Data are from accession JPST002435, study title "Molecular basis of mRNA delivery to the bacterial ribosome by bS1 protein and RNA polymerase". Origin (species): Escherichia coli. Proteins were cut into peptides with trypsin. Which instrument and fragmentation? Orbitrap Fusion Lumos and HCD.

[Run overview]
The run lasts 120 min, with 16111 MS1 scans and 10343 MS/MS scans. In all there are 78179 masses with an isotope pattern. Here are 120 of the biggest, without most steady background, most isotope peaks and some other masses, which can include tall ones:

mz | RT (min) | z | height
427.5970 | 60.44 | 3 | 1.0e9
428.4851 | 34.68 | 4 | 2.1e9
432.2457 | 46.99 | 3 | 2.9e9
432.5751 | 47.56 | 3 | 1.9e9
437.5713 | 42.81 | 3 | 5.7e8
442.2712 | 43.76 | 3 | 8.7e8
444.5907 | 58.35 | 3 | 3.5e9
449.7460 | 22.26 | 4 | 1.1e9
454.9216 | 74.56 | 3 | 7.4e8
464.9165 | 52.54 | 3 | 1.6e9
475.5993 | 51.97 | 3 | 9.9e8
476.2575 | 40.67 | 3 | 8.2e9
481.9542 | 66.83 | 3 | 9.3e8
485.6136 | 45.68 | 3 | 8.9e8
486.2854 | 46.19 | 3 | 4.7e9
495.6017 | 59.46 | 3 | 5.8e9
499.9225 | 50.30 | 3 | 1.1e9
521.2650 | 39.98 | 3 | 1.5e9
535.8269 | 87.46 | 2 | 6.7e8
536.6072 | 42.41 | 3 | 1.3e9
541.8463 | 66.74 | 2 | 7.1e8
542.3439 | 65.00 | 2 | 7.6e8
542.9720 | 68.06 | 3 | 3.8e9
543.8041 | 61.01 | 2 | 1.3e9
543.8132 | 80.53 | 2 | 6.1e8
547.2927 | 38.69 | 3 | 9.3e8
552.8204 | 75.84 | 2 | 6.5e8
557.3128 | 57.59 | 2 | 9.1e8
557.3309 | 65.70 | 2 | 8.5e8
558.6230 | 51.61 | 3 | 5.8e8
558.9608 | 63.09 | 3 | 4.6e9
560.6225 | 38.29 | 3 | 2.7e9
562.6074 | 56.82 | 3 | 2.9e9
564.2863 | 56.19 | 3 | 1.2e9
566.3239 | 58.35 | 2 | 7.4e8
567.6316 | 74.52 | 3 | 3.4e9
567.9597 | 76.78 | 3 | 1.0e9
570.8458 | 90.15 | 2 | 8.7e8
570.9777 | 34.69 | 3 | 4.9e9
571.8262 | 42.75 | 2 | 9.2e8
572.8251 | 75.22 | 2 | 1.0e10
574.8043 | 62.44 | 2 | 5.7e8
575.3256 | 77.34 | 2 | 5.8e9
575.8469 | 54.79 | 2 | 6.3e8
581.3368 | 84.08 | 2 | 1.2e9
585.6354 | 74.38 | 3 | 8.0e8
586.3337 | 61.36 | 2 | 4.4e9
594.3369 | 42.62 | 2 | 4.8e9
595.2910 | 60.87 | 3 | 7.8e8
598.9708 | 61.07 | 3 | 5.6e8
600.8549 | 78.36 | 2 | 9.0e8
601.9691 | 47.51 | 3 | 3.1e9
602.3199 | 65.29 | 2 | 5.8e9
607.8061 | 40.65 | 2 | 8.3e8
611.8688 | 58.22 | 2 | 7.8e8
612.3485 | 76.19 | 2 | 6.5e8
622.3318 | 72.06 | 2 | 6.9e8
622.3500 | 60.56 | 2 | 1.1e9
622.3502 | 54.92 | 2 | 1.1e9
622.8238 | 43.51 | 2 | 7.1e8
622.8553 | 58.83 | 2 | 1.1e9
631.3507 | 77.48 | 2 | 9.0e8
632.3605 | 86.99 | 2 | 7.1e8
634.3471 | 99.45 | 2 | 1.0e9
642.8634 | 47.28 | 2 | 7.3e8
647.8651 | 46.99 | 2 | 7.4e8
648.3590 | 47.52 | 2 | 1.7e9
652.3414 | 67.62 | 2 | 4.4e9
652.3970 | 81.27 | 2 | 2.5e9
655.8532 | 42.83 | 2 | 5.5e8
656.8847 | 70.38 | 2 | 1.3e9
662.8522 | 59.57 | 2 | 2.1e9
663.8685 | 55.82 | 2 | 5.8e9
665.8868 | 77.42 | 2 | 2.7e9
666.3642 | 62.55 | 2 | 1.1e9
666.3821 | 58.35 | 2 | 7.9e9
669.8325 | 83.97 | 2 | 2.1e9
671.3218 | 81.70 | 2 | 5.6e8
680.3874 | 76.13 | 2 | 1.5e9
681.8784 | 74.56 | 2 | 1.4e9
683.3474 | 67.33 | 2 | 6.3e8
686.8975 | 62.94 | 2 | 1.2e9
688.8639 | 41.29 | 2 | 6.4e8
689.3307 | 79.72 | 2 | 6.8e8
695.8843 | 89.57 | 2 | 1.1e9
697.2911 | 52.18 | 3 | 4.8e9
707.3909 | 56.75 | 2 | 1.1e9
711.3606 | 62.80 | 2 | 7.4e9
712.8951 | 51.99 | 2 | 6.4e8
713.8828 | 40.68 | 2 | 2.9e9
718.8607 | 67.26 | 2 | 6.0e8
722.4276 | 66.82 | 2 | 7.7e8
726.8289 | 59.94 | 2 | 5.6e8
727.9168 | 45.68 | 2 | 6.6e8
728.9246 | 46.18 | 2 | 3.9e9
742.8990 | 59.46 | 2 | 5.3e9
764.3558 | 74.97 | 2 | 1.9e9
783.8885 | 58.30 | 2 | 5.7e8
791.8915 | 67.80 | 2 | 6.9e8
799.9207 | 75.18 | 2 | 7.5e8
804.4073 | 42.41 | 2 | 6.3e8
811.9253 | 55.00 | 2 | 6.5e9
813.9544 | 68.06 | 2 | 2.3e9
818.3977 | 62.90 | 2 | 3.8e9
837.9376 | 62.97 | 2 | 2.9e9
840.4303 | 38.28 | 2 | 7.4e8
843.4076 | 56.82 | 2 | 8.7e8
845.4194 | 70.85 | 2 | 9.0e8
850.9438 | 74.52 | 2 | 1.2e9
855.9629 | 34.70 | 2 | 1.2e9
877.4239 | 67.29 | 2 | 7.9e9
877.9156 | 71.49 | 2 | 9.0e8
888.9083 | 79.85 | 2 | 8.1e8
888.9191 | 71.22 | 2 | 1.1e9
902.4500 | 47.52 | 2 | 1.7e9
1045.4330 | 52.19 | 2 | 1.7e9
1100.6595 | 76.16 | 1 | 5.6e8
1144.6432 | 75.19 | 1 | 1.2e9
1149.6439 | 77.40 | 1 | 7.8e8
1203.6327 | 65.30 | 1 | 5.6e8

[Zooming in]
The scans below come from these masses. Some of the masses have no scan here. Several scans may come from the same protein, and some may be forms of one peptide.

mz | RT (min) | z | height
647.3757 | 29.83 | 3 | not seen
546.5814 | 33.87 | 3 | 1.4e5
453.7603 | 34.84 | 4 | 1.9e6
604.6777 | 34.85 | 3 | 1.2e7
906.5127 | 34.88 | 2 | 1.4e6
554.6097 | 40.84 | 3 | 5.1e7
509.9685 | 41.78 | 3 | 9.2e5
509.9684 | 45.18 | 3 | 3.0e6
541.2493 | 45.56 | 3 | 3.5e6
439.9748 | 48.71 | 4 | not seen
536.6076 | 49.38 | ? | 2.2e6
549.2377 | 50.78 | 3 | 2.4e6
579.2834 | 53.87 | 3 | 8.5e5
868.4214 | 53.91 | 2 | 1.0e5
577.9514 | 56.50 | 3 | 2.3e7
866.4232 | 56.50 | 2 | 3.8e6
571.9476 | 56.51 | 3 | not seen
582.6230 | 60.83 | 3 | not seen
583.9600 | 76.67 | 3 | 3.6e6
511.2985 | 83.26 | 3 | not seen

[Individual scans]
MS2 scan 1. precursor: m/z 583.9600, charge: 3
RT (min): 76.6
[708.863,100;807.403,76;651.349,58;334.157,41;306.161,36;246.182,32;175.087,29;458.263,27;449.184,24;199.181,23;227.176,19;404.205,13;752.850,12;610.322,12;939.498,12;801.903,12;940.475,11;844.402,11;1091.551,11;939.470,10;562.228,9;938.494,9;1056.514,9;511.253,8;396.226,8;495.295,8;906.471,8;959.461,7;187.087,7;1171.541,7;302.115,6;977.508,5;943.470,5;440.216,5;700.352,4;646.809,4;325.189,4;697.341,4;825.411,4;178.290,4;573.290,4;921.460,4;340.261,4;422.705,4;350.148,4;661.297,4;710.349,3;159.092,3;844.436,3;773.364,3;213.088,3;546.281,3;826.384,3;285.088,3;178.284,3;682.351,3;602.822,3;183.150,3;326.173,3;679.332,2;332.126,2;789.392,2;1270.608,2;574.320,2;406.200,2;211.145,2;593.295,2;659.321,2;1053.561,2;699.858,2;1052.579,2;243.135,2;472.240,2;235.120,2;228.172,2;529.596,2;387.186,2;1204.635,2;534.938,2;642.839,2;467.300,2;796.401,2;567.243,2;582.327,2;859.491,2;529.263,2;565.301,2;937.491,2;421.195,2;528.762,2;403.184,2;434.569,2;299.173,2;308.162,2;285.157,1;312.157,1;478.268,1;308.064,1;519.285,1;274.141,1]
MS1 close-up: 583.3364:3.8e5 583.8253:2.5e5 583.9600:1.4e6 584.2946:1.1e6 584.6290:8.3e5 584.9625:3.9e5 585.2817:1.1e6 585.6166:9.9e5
Peak labels: 246.182 = y2+, 458.263 = y4+, 573.290 = y5+, 710.349 = y6+, 807.403 = y7+, 404.205 = y7++, 906.471 = y8+, 977.508 = y9+, 1091.551 = y10+, 546.281 = y10++, 1204.635 = y11+, 602.822 = y11++, 651.349 = y12++, 434.569 = y12+++, 708.863 = y13++, 801.903 = y14++, 534.938 = y14+++, 334.157 = b2+, 449.184 = b3+, 659.321 = b5+, 773.364 = b6+, 844.402 = b7+, 943.470 = b8+, 646.809 = b11++, 752.850 = b13++, 228.172 = y2-H2O+, 789.392 = y7-H2O+, 642.839 = y12-NH3++, 699.858 = y13-H2O++, 700.352 = y13-NH3++, 826.384 = b7-H2O+, 306.161 = a2+, 183.150 = PL-CO internal, 211.145 = PL internal, 213.088 = DP internal, 235.120 = PH internal, 285.157 = NAV internal, 299.173 = LNA internal, 302.115 = WD internal, 312.157 = PDV internal, 325.189 = PLN internal, 326.173 = DPL internal, 350.148 = PHD internal, 396.226 = PLNA internal, 440.216 = DPLN internal, 495.295 = PLNAV internal, 562.228 = PHDPD internal, 661.297 = PHDPDV internal, 159.092 = immonium W
Proposed peptide: FWDPLNAVPHDPDVK
Assignment confidence: very high

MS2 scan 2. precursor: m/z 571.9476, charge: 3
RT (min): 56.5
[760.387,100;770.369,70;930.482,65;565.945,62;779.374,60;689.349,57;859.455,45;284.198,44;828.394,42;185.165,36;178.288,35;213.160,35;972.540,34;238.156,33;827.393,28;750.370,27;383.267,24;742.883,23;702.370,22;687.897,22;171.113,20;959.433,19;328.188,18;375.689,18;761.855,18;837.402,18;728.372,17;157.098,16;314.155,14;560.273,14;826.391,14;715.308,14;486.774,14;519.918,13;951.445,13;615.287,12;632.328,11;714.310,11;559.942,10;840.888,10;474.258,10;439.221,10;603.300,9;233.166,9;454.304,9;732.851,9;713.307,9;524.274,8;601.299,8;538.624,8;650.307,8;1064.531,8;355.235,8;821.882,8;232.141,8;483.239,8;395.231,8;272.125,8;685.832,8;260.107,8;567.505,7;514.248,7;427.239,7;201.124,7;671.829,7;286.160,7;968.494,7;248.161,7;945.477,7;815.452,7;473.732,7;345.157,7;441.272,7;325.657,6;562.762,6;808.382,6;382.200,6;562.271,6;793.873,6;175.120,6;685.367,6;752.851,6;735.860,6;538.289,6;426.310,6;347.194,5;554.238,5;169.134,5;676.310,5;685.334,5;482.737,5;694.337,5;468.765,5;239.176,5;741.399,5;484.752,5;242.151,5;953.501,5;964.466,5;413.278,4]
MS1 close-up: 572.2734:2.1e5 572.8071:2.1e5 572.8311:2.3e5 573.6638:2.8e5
Peak labels: 248.161 = y2+, 395.231 = y3+, 524.274 = y4+, 750.370 = y6+, 375.689 = y6++, 837.402 = y7+, 951.445 = y8+, 1064.531 = y9+, 601.299 = y10++, 694.337 = y11++, 735.860 = y12++, 779.374 = y13++, 519.918 = y13+++, 157.098 = b2+, 650.307 = b6+, 325.657 = b6++, 382.200 = b7++, 439.221 = b8++, 964.466 = b9+, 482.737 = b9++, 685.334 = y11-H2O++, 685.832 = y11-NH3++, 770.369 = y13-H2O++, 473.732 = b9-H2O++, 565.945 = parent-H2O+++
Proposed peptide: GVST[-18.0106]WHLNSPEEFTK
Assignment confidence: moderate
Not ruled out: GVS[-18.0106]TWHLNSPEEFTK [very low]

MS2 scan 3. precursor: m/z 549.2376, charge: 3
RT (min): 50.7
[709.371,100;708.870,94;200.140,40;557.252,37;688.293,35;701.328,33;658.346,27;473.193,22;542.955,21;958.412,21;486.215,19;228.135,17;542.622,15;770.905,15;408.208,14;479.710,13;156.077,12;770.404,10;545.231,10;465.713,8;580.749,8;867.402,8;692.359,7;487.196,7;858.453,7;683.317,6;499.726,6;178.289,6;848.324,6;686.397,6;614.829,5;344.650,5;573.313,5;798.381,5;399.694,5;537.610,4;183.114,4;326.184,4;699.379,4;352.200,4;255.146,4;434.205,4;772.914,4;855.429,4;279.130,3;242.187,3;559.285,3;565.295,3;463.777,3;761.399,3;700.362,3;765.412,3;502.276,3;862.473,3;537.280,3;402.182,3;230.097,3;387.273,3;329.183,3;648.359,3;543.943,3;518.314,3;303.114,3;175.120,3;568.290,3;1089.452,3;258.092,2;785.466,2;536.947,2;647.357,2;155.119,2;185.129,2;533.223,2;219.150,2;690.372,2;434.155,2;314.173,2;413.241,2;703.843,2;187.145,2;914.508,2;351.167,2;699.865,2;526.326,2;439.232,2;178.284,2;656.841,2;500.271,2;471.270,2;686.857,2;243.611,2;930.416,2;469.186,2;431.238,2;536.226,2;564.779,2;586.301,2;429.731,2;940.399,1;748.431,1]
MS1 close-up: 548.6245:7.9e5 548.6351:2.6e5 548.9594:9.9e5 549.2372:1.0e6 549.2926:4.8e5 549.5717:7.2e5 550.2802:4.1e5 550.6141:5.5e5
Peak labels: 156.077 = y1+, 255.146 = y2+, 326.184 = y3+, 486.215 = y4+, 243.611 = y4++, 557.252 = y5+, 279.130 = y5++, 688.293 = y6+, 344.650 = y6++, 848.324 = y7+, 473.193 = y8++, 352.200 = b3+, 439.232 = b4+, 586.301 = b5+, 701.328 = b6+, 351.167 = b6++, 798.381 = b7+, 399.694 = b7++, 958.412 = b8+, 479.710 = b8++, 1089.452 = b9+, 545.231 = b9++, 580.749 = b10++, 568.290 = b5-H2O+, 683.317 = b6-H2O+, 940.399 = b8-H2O+, 536.226 = b9-H2O++, 187.145 = a2+, 930.416 = a8+, 303.114 = AC[+57.0215]A internal, 402.182 = AC[+57.0215]AV internal, 434.155 = MAC[+57.0215]A internal, 487.196 = HSFD internal
Proposed peptide: TIHSFDPC[+57.0215]MAC[+57.0215]AVH
Assignment confidence: very high

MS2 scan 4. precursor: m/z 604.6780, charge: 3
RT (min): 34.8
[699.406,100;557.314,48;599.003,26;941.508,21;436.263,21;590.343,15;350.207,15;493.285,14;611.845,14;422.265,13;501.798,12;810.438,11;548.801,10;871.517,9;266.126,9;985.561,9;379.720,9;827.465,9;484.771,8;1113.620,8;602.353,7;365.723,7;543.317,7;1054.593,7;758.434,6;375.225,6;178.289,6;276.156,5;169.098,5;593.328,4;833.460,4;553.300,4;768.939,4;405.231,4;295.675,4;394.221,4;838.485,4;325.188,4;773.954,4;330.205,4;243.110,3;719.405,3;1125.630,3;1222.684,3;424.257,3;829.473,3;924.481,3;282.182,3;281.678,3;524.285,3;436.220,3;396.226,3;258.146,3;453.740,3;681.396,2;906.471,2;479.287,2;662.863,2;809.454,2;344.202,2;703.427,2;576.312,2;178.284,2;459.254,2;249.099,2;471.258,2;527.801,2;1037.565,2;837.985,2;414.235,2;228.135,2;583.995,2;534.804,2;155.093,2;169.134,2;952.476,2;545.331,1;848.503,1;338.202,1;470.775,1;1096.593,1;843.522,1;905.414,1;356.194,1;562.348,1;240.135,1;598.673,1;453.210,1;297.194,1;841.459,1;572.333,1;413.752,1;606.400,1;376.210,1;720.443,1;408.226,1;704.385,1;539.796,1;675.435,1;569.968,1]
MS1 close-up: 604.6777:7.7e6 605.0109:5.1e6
Peak labels: 276.156 = y2+, 375.225 = y3+, 545.331 = y5+, 602.353 = y6+, 699.406 = y7+, 350.207 = y7++, 827.465 = y8+, 414.235 = y8++, 941.508 = y9+, 471.258 = y9++, 1054.593 = y10+, 527.801 = y10++, 1125.630 = y11+, 1222.684 = y12+, 611.845 = y12++, 773.954 = y15++, 837.985 = y16++, 266.126 = b2+, 394.221 = b3+, 590.343 = b5+, 295.675 = b5++, 344.202 = b6++, 758.434 = b7+, 379.720 = b7++, 871.517 = b8+, 436.263 = b8++, 985.561 = b9+, 493.285 = b9++, 1113.620 = b10+, 557.314 = b10++, 662.863 = b13++, 719.405 = b14++, 768.939 = b15++, 833.460 = b16++, 258.146 = y2-H2O+, 681.396 = y7-H2O+, 809.454 = y8-H2O+, 810.438 = y8-NH3+, 405.231 = y8-H2O++, 924.481 = y9-NH3+, 1037.565 = y10-NH3+, 829.473 = y16-NH3++, 249.099 = b2-NH3+, 376.210 = b3-H2O+, 572.333 = b5-H2O+, 484.771 = b9-NH3++, 1096.593 = b10-NH3+, 548.801 = b10-NH3++, 562.348 = a5+, 843.522 = a8+, 598.673 = parent-H2O+++, 599.003 = parent-NH3+++, 169.098 = PA internal, 228.135 = LN internal, 243.110 = NQ internal, 282.182 = PAL internal, 325.188 = PGGI internal, 356.194 = LNQ internal, 396.226 = PALN internal, 424.257 = PGGIV internal, 524.285 = PALNQ internal, 553.300 = PGGIVE internal
Proposed peptide: HQKPVPALNQPGGIVEK
Assignment confidence: very high

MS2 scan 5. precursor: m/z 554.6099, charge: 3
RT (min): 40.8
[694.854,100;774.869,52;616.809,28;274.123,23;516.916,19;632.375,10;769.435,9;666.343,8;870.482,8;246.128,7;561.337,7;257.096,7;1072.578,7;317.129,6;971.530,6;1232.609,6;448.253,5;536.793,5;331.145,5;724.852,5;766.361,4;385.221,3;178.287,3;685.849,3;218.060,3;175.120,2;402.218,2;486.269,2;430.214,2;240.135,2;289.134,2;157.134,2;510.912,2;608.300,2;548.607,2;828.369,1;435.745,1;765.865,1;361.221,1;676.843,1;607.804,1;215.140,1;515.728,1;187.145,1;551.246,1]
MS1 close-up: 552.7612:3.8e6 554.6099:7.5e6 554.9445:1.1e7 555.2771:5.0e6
Peak labels: 175.120 = y1+, 361.221 = y3+, 448.253 = y4+, 561.337 = y5+, 632.375 = y6+, 769.435 = y7+, 385.221 = y7++, 870.482 = y8+, 435.745 = y8++, 971.530 = y9+, 486.269 = y9++, 1072.578 = y10+, 536.793 = y10++, 1232.609 = y11+, 616.809 = y11++, 666.343 = y12++, 694.854 = y13++, 774.869 = y14++, 516.916 = y14+++, 274.123 = b2+, 331.145 = b3+, 430.214 = b4+, 515.728 = b9++, 551.246 = b10++, 607.804 = y11-H2O++, 608.300 = y11-NH3++, 685.849 = y13-H2O++, 765.865 = y14-H2O++, 766.361 = y14-NH3++, 246.128 = a2+, 402.218 = a4+, 548.607 = parent-H2O+++, 218.060 = C[+57.0215]G internal, 317.129 = C[+57.0215]GV internal
Proposed peptide: IC[+57.0215]GVC[+57.0215]TTTHALSSVR
Assignment confidence: very high

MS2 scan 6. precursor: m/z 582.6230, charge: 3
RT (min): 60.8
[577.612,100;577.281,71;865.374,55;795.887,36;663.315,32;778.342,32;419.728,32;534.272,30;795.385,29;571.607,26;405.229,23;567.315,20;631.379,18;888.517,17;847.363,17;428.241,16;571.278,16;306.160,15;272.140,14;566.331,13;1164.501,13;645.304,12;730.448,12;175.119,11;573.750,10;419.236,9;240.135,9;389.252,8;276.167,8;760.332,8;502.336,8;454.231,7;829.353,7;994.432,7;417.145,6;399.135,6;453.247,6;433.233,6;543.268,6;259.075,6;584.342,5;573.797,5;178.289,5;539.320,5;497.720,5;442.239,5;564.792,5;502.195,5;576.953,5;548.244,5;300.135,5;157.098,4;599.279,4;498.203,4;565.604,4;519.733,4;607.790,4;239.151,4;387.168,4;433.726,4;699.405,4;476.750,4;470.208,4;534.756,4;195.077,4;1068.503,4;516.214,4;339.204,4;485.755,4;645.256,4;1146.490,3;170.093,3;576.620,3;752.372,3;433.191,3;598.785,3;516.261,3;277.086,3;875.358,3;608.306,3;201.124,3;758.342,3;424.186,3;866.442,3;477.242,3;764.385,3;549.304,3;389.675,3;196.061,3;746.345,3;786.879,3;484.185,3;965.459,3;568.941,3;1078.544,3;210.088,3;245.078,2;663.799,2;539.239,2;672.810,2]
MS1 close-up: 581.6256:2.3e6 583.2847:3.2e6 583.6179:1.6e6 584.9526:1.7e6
Peak labels: 175.119 = y1+, 276.167 = y2+, 389.252 = y3+, 502.336 = y4+, 631.379 = y5+, 730.448 = y6+, 888.517 = y8+, 576.620 = parent-H2O+++, 576.953 = parent-H2O+++ 13C
Proposed peptide: M[+15.9949]YMREMGTVELLTR
Assignment confidence: low
Not ruled out: GVSTWHLNSPE[+14.0157]EFTK [very low]; GVSTWHLNSPEE[+14.0157]FTK [very low]

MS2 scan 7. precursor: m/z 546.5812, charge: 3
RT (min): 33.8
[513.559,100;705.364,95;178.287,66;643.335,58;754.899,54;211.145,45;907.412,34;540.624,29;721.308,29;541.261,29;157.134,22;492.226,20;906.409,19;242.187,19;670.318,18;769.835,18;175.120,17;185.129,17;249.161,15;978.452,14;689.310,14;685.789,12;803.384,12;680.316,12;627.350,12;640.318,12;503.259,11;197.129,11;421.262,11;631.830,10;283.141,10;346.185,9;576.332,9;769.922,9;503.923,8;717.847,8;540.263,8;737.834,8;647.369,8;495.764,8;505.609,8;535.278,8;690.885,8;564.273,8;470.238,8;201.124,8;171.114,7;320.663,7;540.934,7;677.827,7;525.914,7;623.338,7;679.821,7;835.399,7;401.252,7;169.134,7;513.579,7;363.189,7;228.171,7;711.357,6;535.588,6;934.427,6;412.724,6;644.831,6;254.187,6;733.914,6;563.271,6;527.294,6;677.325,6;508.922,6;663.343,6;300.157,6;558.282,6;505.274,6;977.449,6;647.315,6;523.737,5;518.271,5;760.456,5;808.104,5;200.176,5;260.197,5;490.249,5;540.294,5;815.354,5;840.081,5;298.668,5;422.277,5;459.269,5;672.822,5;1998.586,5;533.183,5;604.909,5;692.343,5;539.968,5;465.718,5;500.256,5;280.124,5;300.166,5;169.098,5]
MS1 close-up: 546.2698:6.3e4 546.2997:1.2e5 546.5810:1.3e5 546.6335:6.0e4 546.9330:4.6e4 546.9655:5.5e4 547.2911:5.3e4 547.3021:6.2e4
Peak labels: 175.120 = y1+, 503.259 = y4+, 640.318 = y5+, 320.663 = y5++, 803.384 = y6+, 934.427 = y7+, 685.789 = y11++, 721.308 = y12++, 769.835 = y13++, 513.559 = y13+++, 197.129 = b2+, 689.310 = y12-CH4SO++, 737.834 = y13-CH4SO++, 169.134 = a2+
Proposed peptide: VPAGMTM[+15.9949]MYHAQER
Assignment confidence: low
Not ruled out: VPAGM[+15.9949]TMMYHAQER [very low]; VPAGMTMM[+15.9949]YHAQER [very low]

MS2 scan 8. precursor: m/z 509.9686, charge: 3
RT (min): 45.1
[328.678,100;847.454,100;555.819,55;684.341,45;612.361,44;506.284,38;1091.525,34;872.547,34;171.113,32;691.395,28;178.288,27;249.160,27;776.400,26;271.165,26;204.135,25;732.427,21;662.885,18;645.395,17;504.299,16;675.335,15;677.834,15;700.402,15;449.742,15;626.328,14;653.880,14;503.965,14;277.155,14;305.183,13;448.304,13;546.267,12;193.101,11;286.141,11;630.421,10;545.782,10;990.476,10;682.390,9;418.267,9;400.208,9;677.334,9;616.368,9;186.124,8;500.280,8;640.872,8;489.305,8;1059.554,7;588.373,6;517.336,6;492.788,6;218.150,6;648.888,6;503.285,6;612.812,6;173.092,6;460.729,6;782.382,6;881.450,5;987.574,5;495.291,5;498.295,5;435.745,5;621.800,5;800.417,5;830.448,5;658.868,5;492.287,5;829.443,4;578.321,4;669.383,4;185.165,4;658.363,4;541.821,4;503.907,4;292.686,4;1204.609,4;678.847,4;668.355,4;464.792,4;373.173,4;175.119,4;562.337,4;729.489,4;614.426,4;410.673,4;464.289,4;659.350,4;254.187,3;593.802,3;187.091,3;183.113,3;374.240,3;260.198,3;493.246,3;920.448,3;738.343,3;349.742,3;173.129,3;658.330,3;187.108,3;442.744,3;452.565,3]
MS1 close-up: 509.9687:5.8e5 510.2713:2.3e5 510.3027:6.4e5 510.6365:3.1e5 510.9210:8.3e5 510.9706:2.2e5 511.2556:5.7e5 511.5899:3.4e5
Peak labels: 204.135 = y2+, 305.183 = y3+, 418.267 = y4+, 517.336 = y5+, 630.421 = y6+, 729.489 = y7+, 872.547 = y8+, 987.574 = y9+, 271.165 = b4++, 328.678 = b5++, 400.208 = b6++, 449.742 = b7++, 506.284 = b8++, 555.819 = b9++, 612.361 = b10++, 662.885 = b11++, 691.395 = b12++, 186.124 = y2-H2O+, 187.108 = y2-NH3+, 782.382 = b6-NH3+, 881.450 = b7-NH3+, 653.880 = b11-H2O++, 682.390 = b12-H2O++, 503.965 = parent-H2O+++, 504.299 = parent-H2O+++ 13C
Proposed peptide: IRRDDE[+14.0157]VIVLTGK
Assignment confidence: high

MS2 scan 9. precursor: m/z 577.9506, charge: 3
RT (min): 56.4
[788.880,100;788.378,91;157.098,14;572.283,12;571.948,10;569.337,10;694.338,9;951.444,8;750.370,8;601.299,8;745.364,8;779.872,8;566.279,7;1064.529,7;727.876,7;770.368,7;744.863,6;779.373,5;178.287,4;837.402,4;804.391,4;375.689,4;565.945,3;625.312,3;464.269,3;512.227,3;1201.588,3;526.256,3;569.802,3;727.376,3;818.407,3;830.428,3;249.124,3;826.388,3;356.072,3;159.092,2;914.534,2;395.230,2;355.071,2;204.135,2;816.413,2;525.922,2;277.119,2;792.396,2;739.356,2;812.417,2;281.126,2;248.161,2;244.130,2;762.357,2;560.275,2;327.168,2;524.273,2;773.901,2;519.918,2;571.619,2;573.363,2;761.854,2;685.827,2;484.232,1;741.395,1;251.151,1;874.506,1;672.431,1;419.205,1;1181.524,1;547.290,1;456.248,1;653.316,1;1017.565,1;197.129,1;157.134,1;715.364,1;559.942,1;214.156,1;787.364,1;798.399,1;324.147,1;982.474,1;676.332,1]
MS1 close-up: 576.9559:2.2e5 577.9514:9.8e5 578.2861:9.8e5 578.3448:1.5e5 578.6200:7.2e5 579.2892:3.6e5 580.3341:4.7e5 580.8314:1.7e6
Peak labels: 248.161 = y2+, 395.230 = y3+, 524.273 = y4+, 653.316 = y5+, 750.370 = y6+, 375.689 = y6++, 837.402 = y7+, 419.205 = y7++, 951.444 = y8+, 1064.529 = y9+, 1201.588 = y10+, 601.299 = y10++, 694.338 = y11++, 744.863 = y12++, 788.378 = y13++, 525.922 = y13+++, 157.098 = b2+, 244.130 = b3+, 982.474 = b9+, 685.827 = y11-NH3++, 779.373 = y13-H2O++, 779.872 = y13-NH3++, 327.168 = b4-H2O+, 571.948 = parent-H2O+++, 249.124 = FT internal, 251.151 = HL internal, 277.119 = EF internal, 324.147 = WH internal, 512.227 = STWH internal, 159.092 = immonium W, 526.256 = y13+++ 13C, 572.283 = parent-H2O+++ 13C, 745.364 = y12++ 13C, 788.880 = y13++ 13C
Proposed peptide: GVSTWHLNSPEEFTK
Assignment confidence: very high

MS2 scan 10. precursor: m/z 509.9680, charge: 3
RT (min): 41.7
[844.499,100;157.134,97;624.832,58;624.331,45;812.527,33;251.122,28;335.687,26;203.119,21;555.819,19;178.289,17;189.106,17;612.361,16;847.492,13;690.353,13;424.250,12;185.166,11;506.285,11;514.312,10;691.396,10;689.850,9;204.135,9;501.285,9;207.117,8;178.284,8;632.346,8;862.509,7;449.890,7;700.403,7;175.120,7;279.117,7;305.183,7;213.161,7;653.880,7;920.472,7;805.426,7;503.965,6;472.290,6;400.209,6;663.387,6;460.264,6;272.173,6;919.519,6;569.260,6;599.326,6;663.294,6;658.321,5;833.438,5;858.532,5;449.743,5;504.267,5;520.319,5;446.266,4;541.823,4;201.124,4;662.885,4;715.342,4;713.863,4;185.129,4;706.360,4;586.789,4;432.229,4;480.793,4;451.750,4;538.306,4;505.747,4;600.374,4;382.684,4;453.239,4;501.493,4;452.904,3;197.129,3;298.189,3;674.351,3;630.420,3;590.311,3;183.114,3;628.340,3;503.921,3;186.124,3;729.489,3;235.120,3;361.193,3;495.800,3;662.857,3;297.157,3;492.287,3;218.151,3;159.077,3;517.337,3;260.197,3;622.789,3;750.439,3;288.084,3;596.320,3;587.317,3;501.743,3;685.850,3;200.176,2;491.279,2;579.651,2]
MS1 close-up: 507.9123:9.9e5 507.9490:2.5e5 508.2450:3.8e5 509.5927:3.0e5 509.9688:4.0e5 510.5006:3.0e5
Peak labels: 204.135 = y2+, 305.183 = y3+, 517.337 = y5+, 630.420 = y6+, 729.489 = y7+, 858.532 = y8+, 335.687 = b5++, 400.209 = b6++, 449.743 = b7++, 506.285 = b8++, 555.819 = b9++, 612.361 = b10++, 662.885 = b11++, 691.396 = b12++, 186.124 = y2-H2O+, 201.124 = y4-NH3++, 538.306 = b4-NH3+, 653.880 = b11-H2O++, 503.965 = parent-H2O+++, 663.387 = b11++ 13C
Proposed peptide: IR[+14.0157]RDDEVIVLTGK
Assignment confidence: very low
Not ruled out: IRR[+14.0157]DDEVIVLTGK [very low]; IRRD[+14.0157]DEVIVLTGK [very low]; IRRDD[+14.0157]EVIVLTGK [very low]

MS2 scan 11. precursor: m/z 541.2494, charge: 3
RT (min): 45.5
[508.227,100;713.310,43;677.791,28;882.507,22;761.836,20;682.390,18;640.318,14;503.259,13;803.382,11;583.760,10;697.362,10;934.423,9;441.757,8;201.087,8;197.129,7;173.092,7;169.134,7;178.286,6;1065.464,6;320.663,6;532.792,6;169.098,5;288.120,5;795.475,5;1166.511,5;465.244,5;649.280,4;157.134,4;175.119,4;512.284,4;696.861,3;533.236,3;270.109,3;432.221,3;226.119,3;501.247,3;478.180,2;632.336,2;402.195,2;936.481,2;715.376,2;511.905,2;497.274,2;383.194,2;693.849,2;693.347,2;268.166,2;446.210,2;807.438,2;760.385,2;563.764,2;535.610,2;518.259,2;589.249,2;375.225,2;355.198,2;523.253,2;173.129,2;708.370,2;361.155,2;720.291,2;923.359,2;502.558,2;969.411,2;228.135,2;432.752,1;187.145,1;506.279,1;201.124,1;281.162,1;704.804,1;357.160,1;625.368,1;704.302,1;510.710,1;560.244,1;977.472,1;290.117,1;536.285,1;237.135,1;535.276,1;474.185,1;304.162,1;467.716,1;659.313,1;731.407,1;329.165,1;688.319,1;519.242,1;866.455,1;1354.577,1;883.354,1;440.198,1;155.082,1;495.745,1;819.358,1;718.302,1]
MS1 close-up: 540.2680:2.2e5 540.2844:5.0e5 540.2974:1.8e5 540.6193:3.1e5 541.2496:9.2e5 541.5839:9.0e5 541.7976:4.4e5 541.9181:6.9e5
Peak labels: 175.119 = y1+, 304.162 = y2+, 432.221 = y3+, 503.259 = y4+, 640.318 = y5+, 320.663 = y5++, 803.382 = y6+, 402.195 = y6++, 934.423 = y7+, 467.716 = y7++, 1065.464 = y8+, 533.236 = y8++, 1166.511 = y9+, 583.760 = y9++, 649.280 = y10++, 1354.577 = y11+, 677.791 = y11++, 713.310 = y12++, 761.836 = y13++, 508.227 = y13+++, 197.129 = b2+, 268.166 = b3+, 688.319 = b7+, 819.358 = b8+, 560.244 = b10++, 704.302 = y12-H2O++, 169.134 = a2+, 169.098 = PA internal, 226.119 = PAG internal, 290.117 = GMT internal, 357.160 = PAGM internal, 361.155 = AGMT internal, 589.249 = PAGMTM internal, 704.804 = y12-H2O++ 13C
Proposed peptide: VPAGMTMMYHAQER
Assignment confidence: very high

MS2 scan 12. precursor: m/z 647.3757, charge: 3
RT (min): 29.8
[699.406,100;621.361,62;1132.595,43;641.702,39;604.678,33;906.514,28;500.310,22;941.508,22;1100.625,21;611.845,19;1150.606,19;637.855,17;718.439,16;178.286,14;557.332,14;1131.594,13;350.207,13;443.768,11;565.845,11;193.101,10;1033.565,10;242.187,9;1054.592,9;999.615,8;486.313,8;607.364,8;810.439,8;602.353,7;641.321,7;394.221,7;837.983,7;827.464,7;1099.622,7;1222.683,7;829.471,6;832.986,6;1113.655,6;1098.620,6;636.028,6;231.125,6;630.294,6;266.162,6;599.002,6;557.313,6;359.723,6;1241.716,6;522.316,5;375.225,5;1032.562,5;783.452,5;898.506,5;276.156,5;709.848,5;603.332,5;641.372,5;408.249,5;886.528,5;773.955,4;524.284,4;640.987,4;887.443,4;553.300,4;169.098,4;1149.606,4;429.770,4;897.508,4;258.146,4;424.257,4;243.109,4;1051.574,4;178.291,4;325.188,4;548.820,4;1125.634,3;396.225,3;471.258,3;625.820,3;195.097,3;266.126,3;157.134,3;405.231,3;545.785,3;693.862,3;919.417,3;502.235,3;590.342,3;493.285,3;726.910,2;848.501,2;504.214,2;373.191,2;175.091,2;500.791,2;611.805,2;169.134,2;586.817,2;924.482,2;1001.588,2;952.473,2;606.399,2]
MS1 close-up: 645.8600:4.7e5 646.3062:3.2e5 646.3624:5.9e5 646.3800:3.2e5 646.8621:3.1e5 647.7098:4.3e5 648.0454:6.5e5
Against scan 4, this peptide measures about 128.09 Da heavier. Recurring here: that scan's y9+, y9++, y10+, y11+, y12+, y12++, y15++ and y16++. Shifted by that mass, divided by the ion's charge: scan 4's b2+ to 394.221 (b3+ here), b3+ to 522.316 (b4+ here), b5+ to 718.439 (b6+ here), b5++ to 359.723 (b6++ here), b6++ to 408.249 (b7++ here).
Peak labels: 276.156 = y2+, 375.225 = y3+, 602.353 = y6+, 699.406 = y7+, 350.207 = y7++, 827.464 = y8+, 941.508 = y9+, 471.258 = y9++, 1054.592 = y10+, 1125.634 = y11+, 1222.683 = y12+, 611.845 = y12++, 773.955 = y15++, 837.983 = y16++, 906.514 = y17++, 604.678 = y17+++, 266.162 = b2+, 394.221 = b3+, 522.316 = b4+, 718.439 = b6+, 359.723 = b6++, 408.249 = b7++, 886.528 = b8+, 443.768 = b8++, 999.615 = b9+, 500.310 = b9++, 1113.655 = b10+, 557.332 = b10++, 1241.716 = b11+, 621.361 = b11++, 726.910 = b14++, 783.452 = b15++, 832.986 = b16++, 897.508 = b17++, 258.146 = y2-H2O+, 810.439 = y8-NH3+, 405.231 = y8-H2O++, 924.482 = y9-NH3+, 603.332 = y12-NH3++, 829.471 = y16-NH3++, 548.820 = b10-NH3++, 641.372 = parent-H2O+++, 641.702 = parent-NH3+++, 169.098 = PA internal, 243.109 = NQ internal, 266.126 = HQ internal, 325.188 = PGGI internal, 396.225 = PALN internal, 424.257 = PGGIV internal, 524.284 = PALNQ internal, 553.300 = PGGIVE internal
Proposed peptide: KHQKPVPALNQPGGIVEK
Assignment confidence: very high

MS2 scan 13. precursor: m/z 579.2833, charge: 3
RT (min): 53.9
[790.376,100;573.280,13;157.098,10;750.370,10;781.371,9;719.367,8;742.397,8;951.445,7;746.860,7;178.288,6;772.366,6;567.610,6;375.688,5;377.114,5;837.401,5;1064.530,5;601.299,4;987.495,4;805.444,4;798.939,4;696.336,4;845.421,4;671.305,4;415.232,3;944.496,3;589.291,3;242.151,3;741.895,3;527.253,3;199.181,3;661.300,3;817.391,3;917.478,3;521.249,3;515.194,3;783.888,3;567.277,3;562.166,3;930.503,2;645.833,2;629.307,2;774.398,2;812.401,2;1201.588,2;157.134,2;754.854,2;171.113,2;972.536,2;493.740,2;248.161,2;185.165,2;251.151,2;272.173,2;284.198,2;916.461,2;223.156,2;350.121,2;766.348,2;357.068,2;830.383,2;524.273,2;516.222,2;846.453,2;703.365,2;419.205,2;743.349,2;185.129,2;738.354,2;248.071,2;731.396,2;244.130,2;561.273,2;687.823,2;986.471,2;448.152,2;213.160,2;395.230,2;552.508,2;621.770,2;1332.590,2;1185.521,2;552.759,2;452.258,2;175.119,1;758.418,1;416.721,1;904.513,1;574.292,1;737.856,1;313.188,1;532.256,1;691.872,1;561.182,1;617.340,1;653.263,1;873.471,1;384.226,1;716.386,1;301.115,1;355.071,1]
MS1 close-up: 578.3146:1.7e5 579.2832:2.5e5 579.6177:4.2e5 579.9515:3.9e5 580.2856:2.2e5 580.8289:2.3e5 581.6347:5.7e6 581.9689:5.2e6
Relative to scan 9, the neutral mass is about 4.00 Da heavier. Recurring here: scan 9's y6+, y6++, y7+, y7++, y8+, y9+, y10+ and y10++. Moved by the same mass, divided by the ion's charge: scan 9's b9+ to 986.471, y11++ to 696.336, y12++ to 746.860, y13++ to 790.376, y13+++ to 527.253.
Peak labels: 248.161 = y2+, 395.230 = y3+, 524.273 = y4+, 750.370 = y6+, 375.688 = y6++, 837.401 = y7+, 419.205 = y7++, 951.445 = y8+, 1064.530 = y9+, 1201.588 = y10+, 601.299 = y10++, 696.336 = y11++, 746.860 = y12++, 790.376 = y13++, 527.253 = y13+++, 157.098 = b2+, 244.130 = b3+, 986.471 = b9+, 493.740 = b9++, 671.305 = b12++, 687.823 = y11-NH3++, 737.856 = y12-H2O++, 781.371 = y13-H2O++, 573.280 = parent-H2O+++, 223.156 = HL-CO internal, 251.151 = HL internal, 516.222 = STW[+3.9949]H internal, 738.354 = y12-H2O++ 13C
Proposed peptide: GVSTW[+3.9949]HLNSPEEFTK
Assignment confidence: high

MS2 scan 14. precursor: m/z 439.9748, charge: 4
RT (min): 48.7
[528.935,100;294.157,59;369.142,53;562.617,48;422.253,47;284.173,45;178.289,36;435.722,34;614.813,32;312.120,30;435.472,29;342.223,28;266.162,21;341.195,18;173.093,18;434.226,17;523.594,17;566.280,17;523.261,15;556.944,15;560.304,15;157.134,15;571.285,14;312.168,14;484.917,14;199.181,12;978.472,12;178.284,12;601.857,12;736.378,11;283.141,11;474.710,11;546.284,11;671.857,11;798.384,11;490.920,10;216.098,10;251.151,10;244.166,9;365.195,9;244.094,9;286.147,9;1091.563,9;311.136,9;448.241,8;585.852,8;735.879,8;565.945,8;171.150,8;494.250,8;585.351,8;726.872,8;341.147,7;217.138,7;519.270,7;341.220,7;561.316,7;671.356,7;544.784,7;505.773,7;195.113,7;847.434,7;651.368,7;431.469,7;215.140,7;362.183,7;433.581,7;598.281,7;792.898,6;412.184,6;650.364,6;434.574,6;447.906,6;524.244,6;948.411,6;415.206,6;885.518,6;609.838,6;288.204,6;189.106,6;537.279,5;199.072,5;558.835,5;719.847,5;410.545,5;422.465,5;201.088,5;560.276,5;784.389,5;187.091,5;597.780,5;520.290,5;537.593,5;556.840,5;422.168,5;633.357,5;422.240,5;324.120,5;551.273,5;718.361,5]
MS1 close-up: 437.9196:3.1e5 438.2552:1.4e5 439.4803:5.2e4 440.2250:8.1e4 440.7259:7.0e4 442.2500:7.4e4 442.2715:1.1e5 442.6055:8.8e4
Peak labels: 434.226 = y4+, 571.285 = y5+, 286.147 = y5++, 847.434 = y7+, 978.472 = y8+, 1091.563 = y9+, 546.284 = y9++, 614.813 = y10++, 671.356 = y11++, 447.906 = y11+++, 735.879 = y12++, 490.920 = y12+++, 792.898 = y13++, 528.935 = y13+++, 562.617 = y14+++, 173.093 = b2+, 537.593 = b14+++, 537.279 = y9-H2O++, 726.872 = y12-H2O++, 784.389 = y13-NH3++, 435.472 = parent-H2O++++, 435.722 = parent-NH3++++, 448.241 = y11+++ 13C, 671.857 = y11++ 13C, 736.378 = y12++ 13C
Proposed peptide: ATNELHLMYLHATDK
Assignment confidence: very high

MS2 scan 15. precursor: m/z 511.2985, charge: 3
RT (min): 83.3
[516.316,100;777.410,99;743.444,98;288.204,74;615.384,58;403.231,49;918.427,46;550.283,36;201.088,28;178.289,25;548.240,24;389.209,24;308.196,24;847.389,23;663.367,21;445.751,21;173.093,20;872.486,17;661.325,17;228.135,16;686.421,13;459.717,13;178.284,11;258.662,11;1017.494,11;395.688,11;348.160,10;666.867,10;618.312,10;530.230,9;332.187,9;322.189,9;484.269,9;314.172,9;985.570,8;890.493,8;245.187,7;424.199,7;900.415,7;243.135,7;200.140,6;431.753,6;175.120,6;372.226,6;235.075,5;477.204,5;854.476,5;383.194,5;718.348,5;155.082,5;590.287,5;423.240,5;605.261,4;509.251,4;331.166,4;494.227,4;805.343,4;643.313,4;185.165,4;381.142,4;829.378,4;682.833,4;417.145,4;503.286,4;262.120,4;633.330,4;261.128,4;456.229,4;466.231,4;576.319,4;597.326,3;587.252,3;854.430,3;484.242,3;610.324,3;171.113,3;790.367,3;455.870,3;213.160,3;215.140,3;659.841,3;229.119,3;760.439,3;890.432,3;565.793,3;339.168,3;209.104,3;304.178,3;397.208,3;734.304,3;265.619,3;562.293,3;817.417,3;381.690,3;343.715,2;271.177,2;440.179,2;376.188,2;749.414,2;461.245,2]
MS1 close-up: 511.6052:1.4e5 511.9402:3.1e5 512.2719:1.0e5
Peak labels: 175.120 = y1+, 288.204 = y2+, 403.231 = y3+, 516.316 = y4+, 258.662 = y4++, 615.384 = y5+, 308.196 = y5++, 686.421 = y6+, 343.715 = y6++, 423.240 = b7++, 271.177 = y2-NH3+
Proposed peptide: RALDNFKAVLDLR selected as M+1
Assignment confidence: high

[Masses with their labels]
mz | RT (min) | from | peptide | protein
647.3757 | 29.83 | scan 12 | KHQKPVPALNQPGGIVEK | rplX
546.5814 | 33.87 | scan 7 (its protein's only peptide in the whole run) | VPAGMTM[+15.9949]MYHAQER (site uncertain) | narG (rests on one peptide)
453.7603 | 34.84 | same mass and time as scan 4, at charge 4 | HQKPVPALNQPGGIVEK | rplX
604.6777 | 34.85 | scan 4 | HQKPVPALNQPGGIVEK | rplX
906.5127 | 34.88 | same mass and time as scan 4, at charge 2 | HQKPVPALNQPGGIVEK | rplX
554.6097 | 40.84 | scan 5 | IC[+57.0215]GVC[+57.0215]TTTHALSSVR | hybC
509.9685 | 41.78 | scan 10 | IR[+14.0157]RDDEVIVLTGK (site uncertain) | rplX
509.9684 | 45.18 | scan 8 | IRRDDE[+14.0157]VIVLTGK | rplX
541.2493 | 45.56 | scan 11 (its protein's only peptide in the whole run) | VPAGMTMMYHAQER | narG (rests on one peptide)
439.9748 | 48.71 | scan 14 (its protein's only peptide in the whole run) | ATNELHLMYLHATDK | gss (rests on one peptide)
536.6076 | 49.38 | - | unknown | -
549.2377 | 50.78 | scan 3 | TIHSFDPC[+57.0215]MAC[+57.0215]AVH | hybC
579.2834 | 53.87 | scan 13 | GVSTW[+3.9949]HLNSPEEFTK | hybC
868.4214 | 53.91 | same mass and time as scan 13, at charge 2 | GVSTW[+3.9949]HLNSPEEFTK | hybC
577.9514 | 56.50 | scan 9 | GVSTWHLNSPEEFTK | hybC
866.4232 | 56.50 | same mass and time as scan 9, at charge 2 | GVSTWHLNSPEEFTK | hybC
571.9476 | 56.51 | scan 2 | GVST[-18.0106]WHLNSPEEFTK (site uncertain) | hybC
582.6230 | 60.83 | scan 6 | M[+15.9949]YMREMGTVELLTR (only a guess) | -
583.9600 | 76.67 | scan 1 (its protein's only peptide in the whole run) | FWDPLNAVPHDPDVK | mgsA (rests on one peptide)
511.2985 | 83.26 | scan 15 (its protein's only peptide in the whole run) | RALDNFKAVLDLR selected as M+1 | yqjI (rests on one peptide)

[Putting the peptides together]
- Scans 2, 3, 5, 9 and 13: 3 peptides of Hydrogenase-2 large chain (hybC, P0ACE1). These scans cover residues 60-74, 136-150 and 539-552 of its 567 residues.
- Scans 4, 8, 10 and 12: 3 peptides of Large ribosomal subunit protein uL24 (rplX, P60625). These scans cover residues 5-17 and 44-61 of its 104 residues.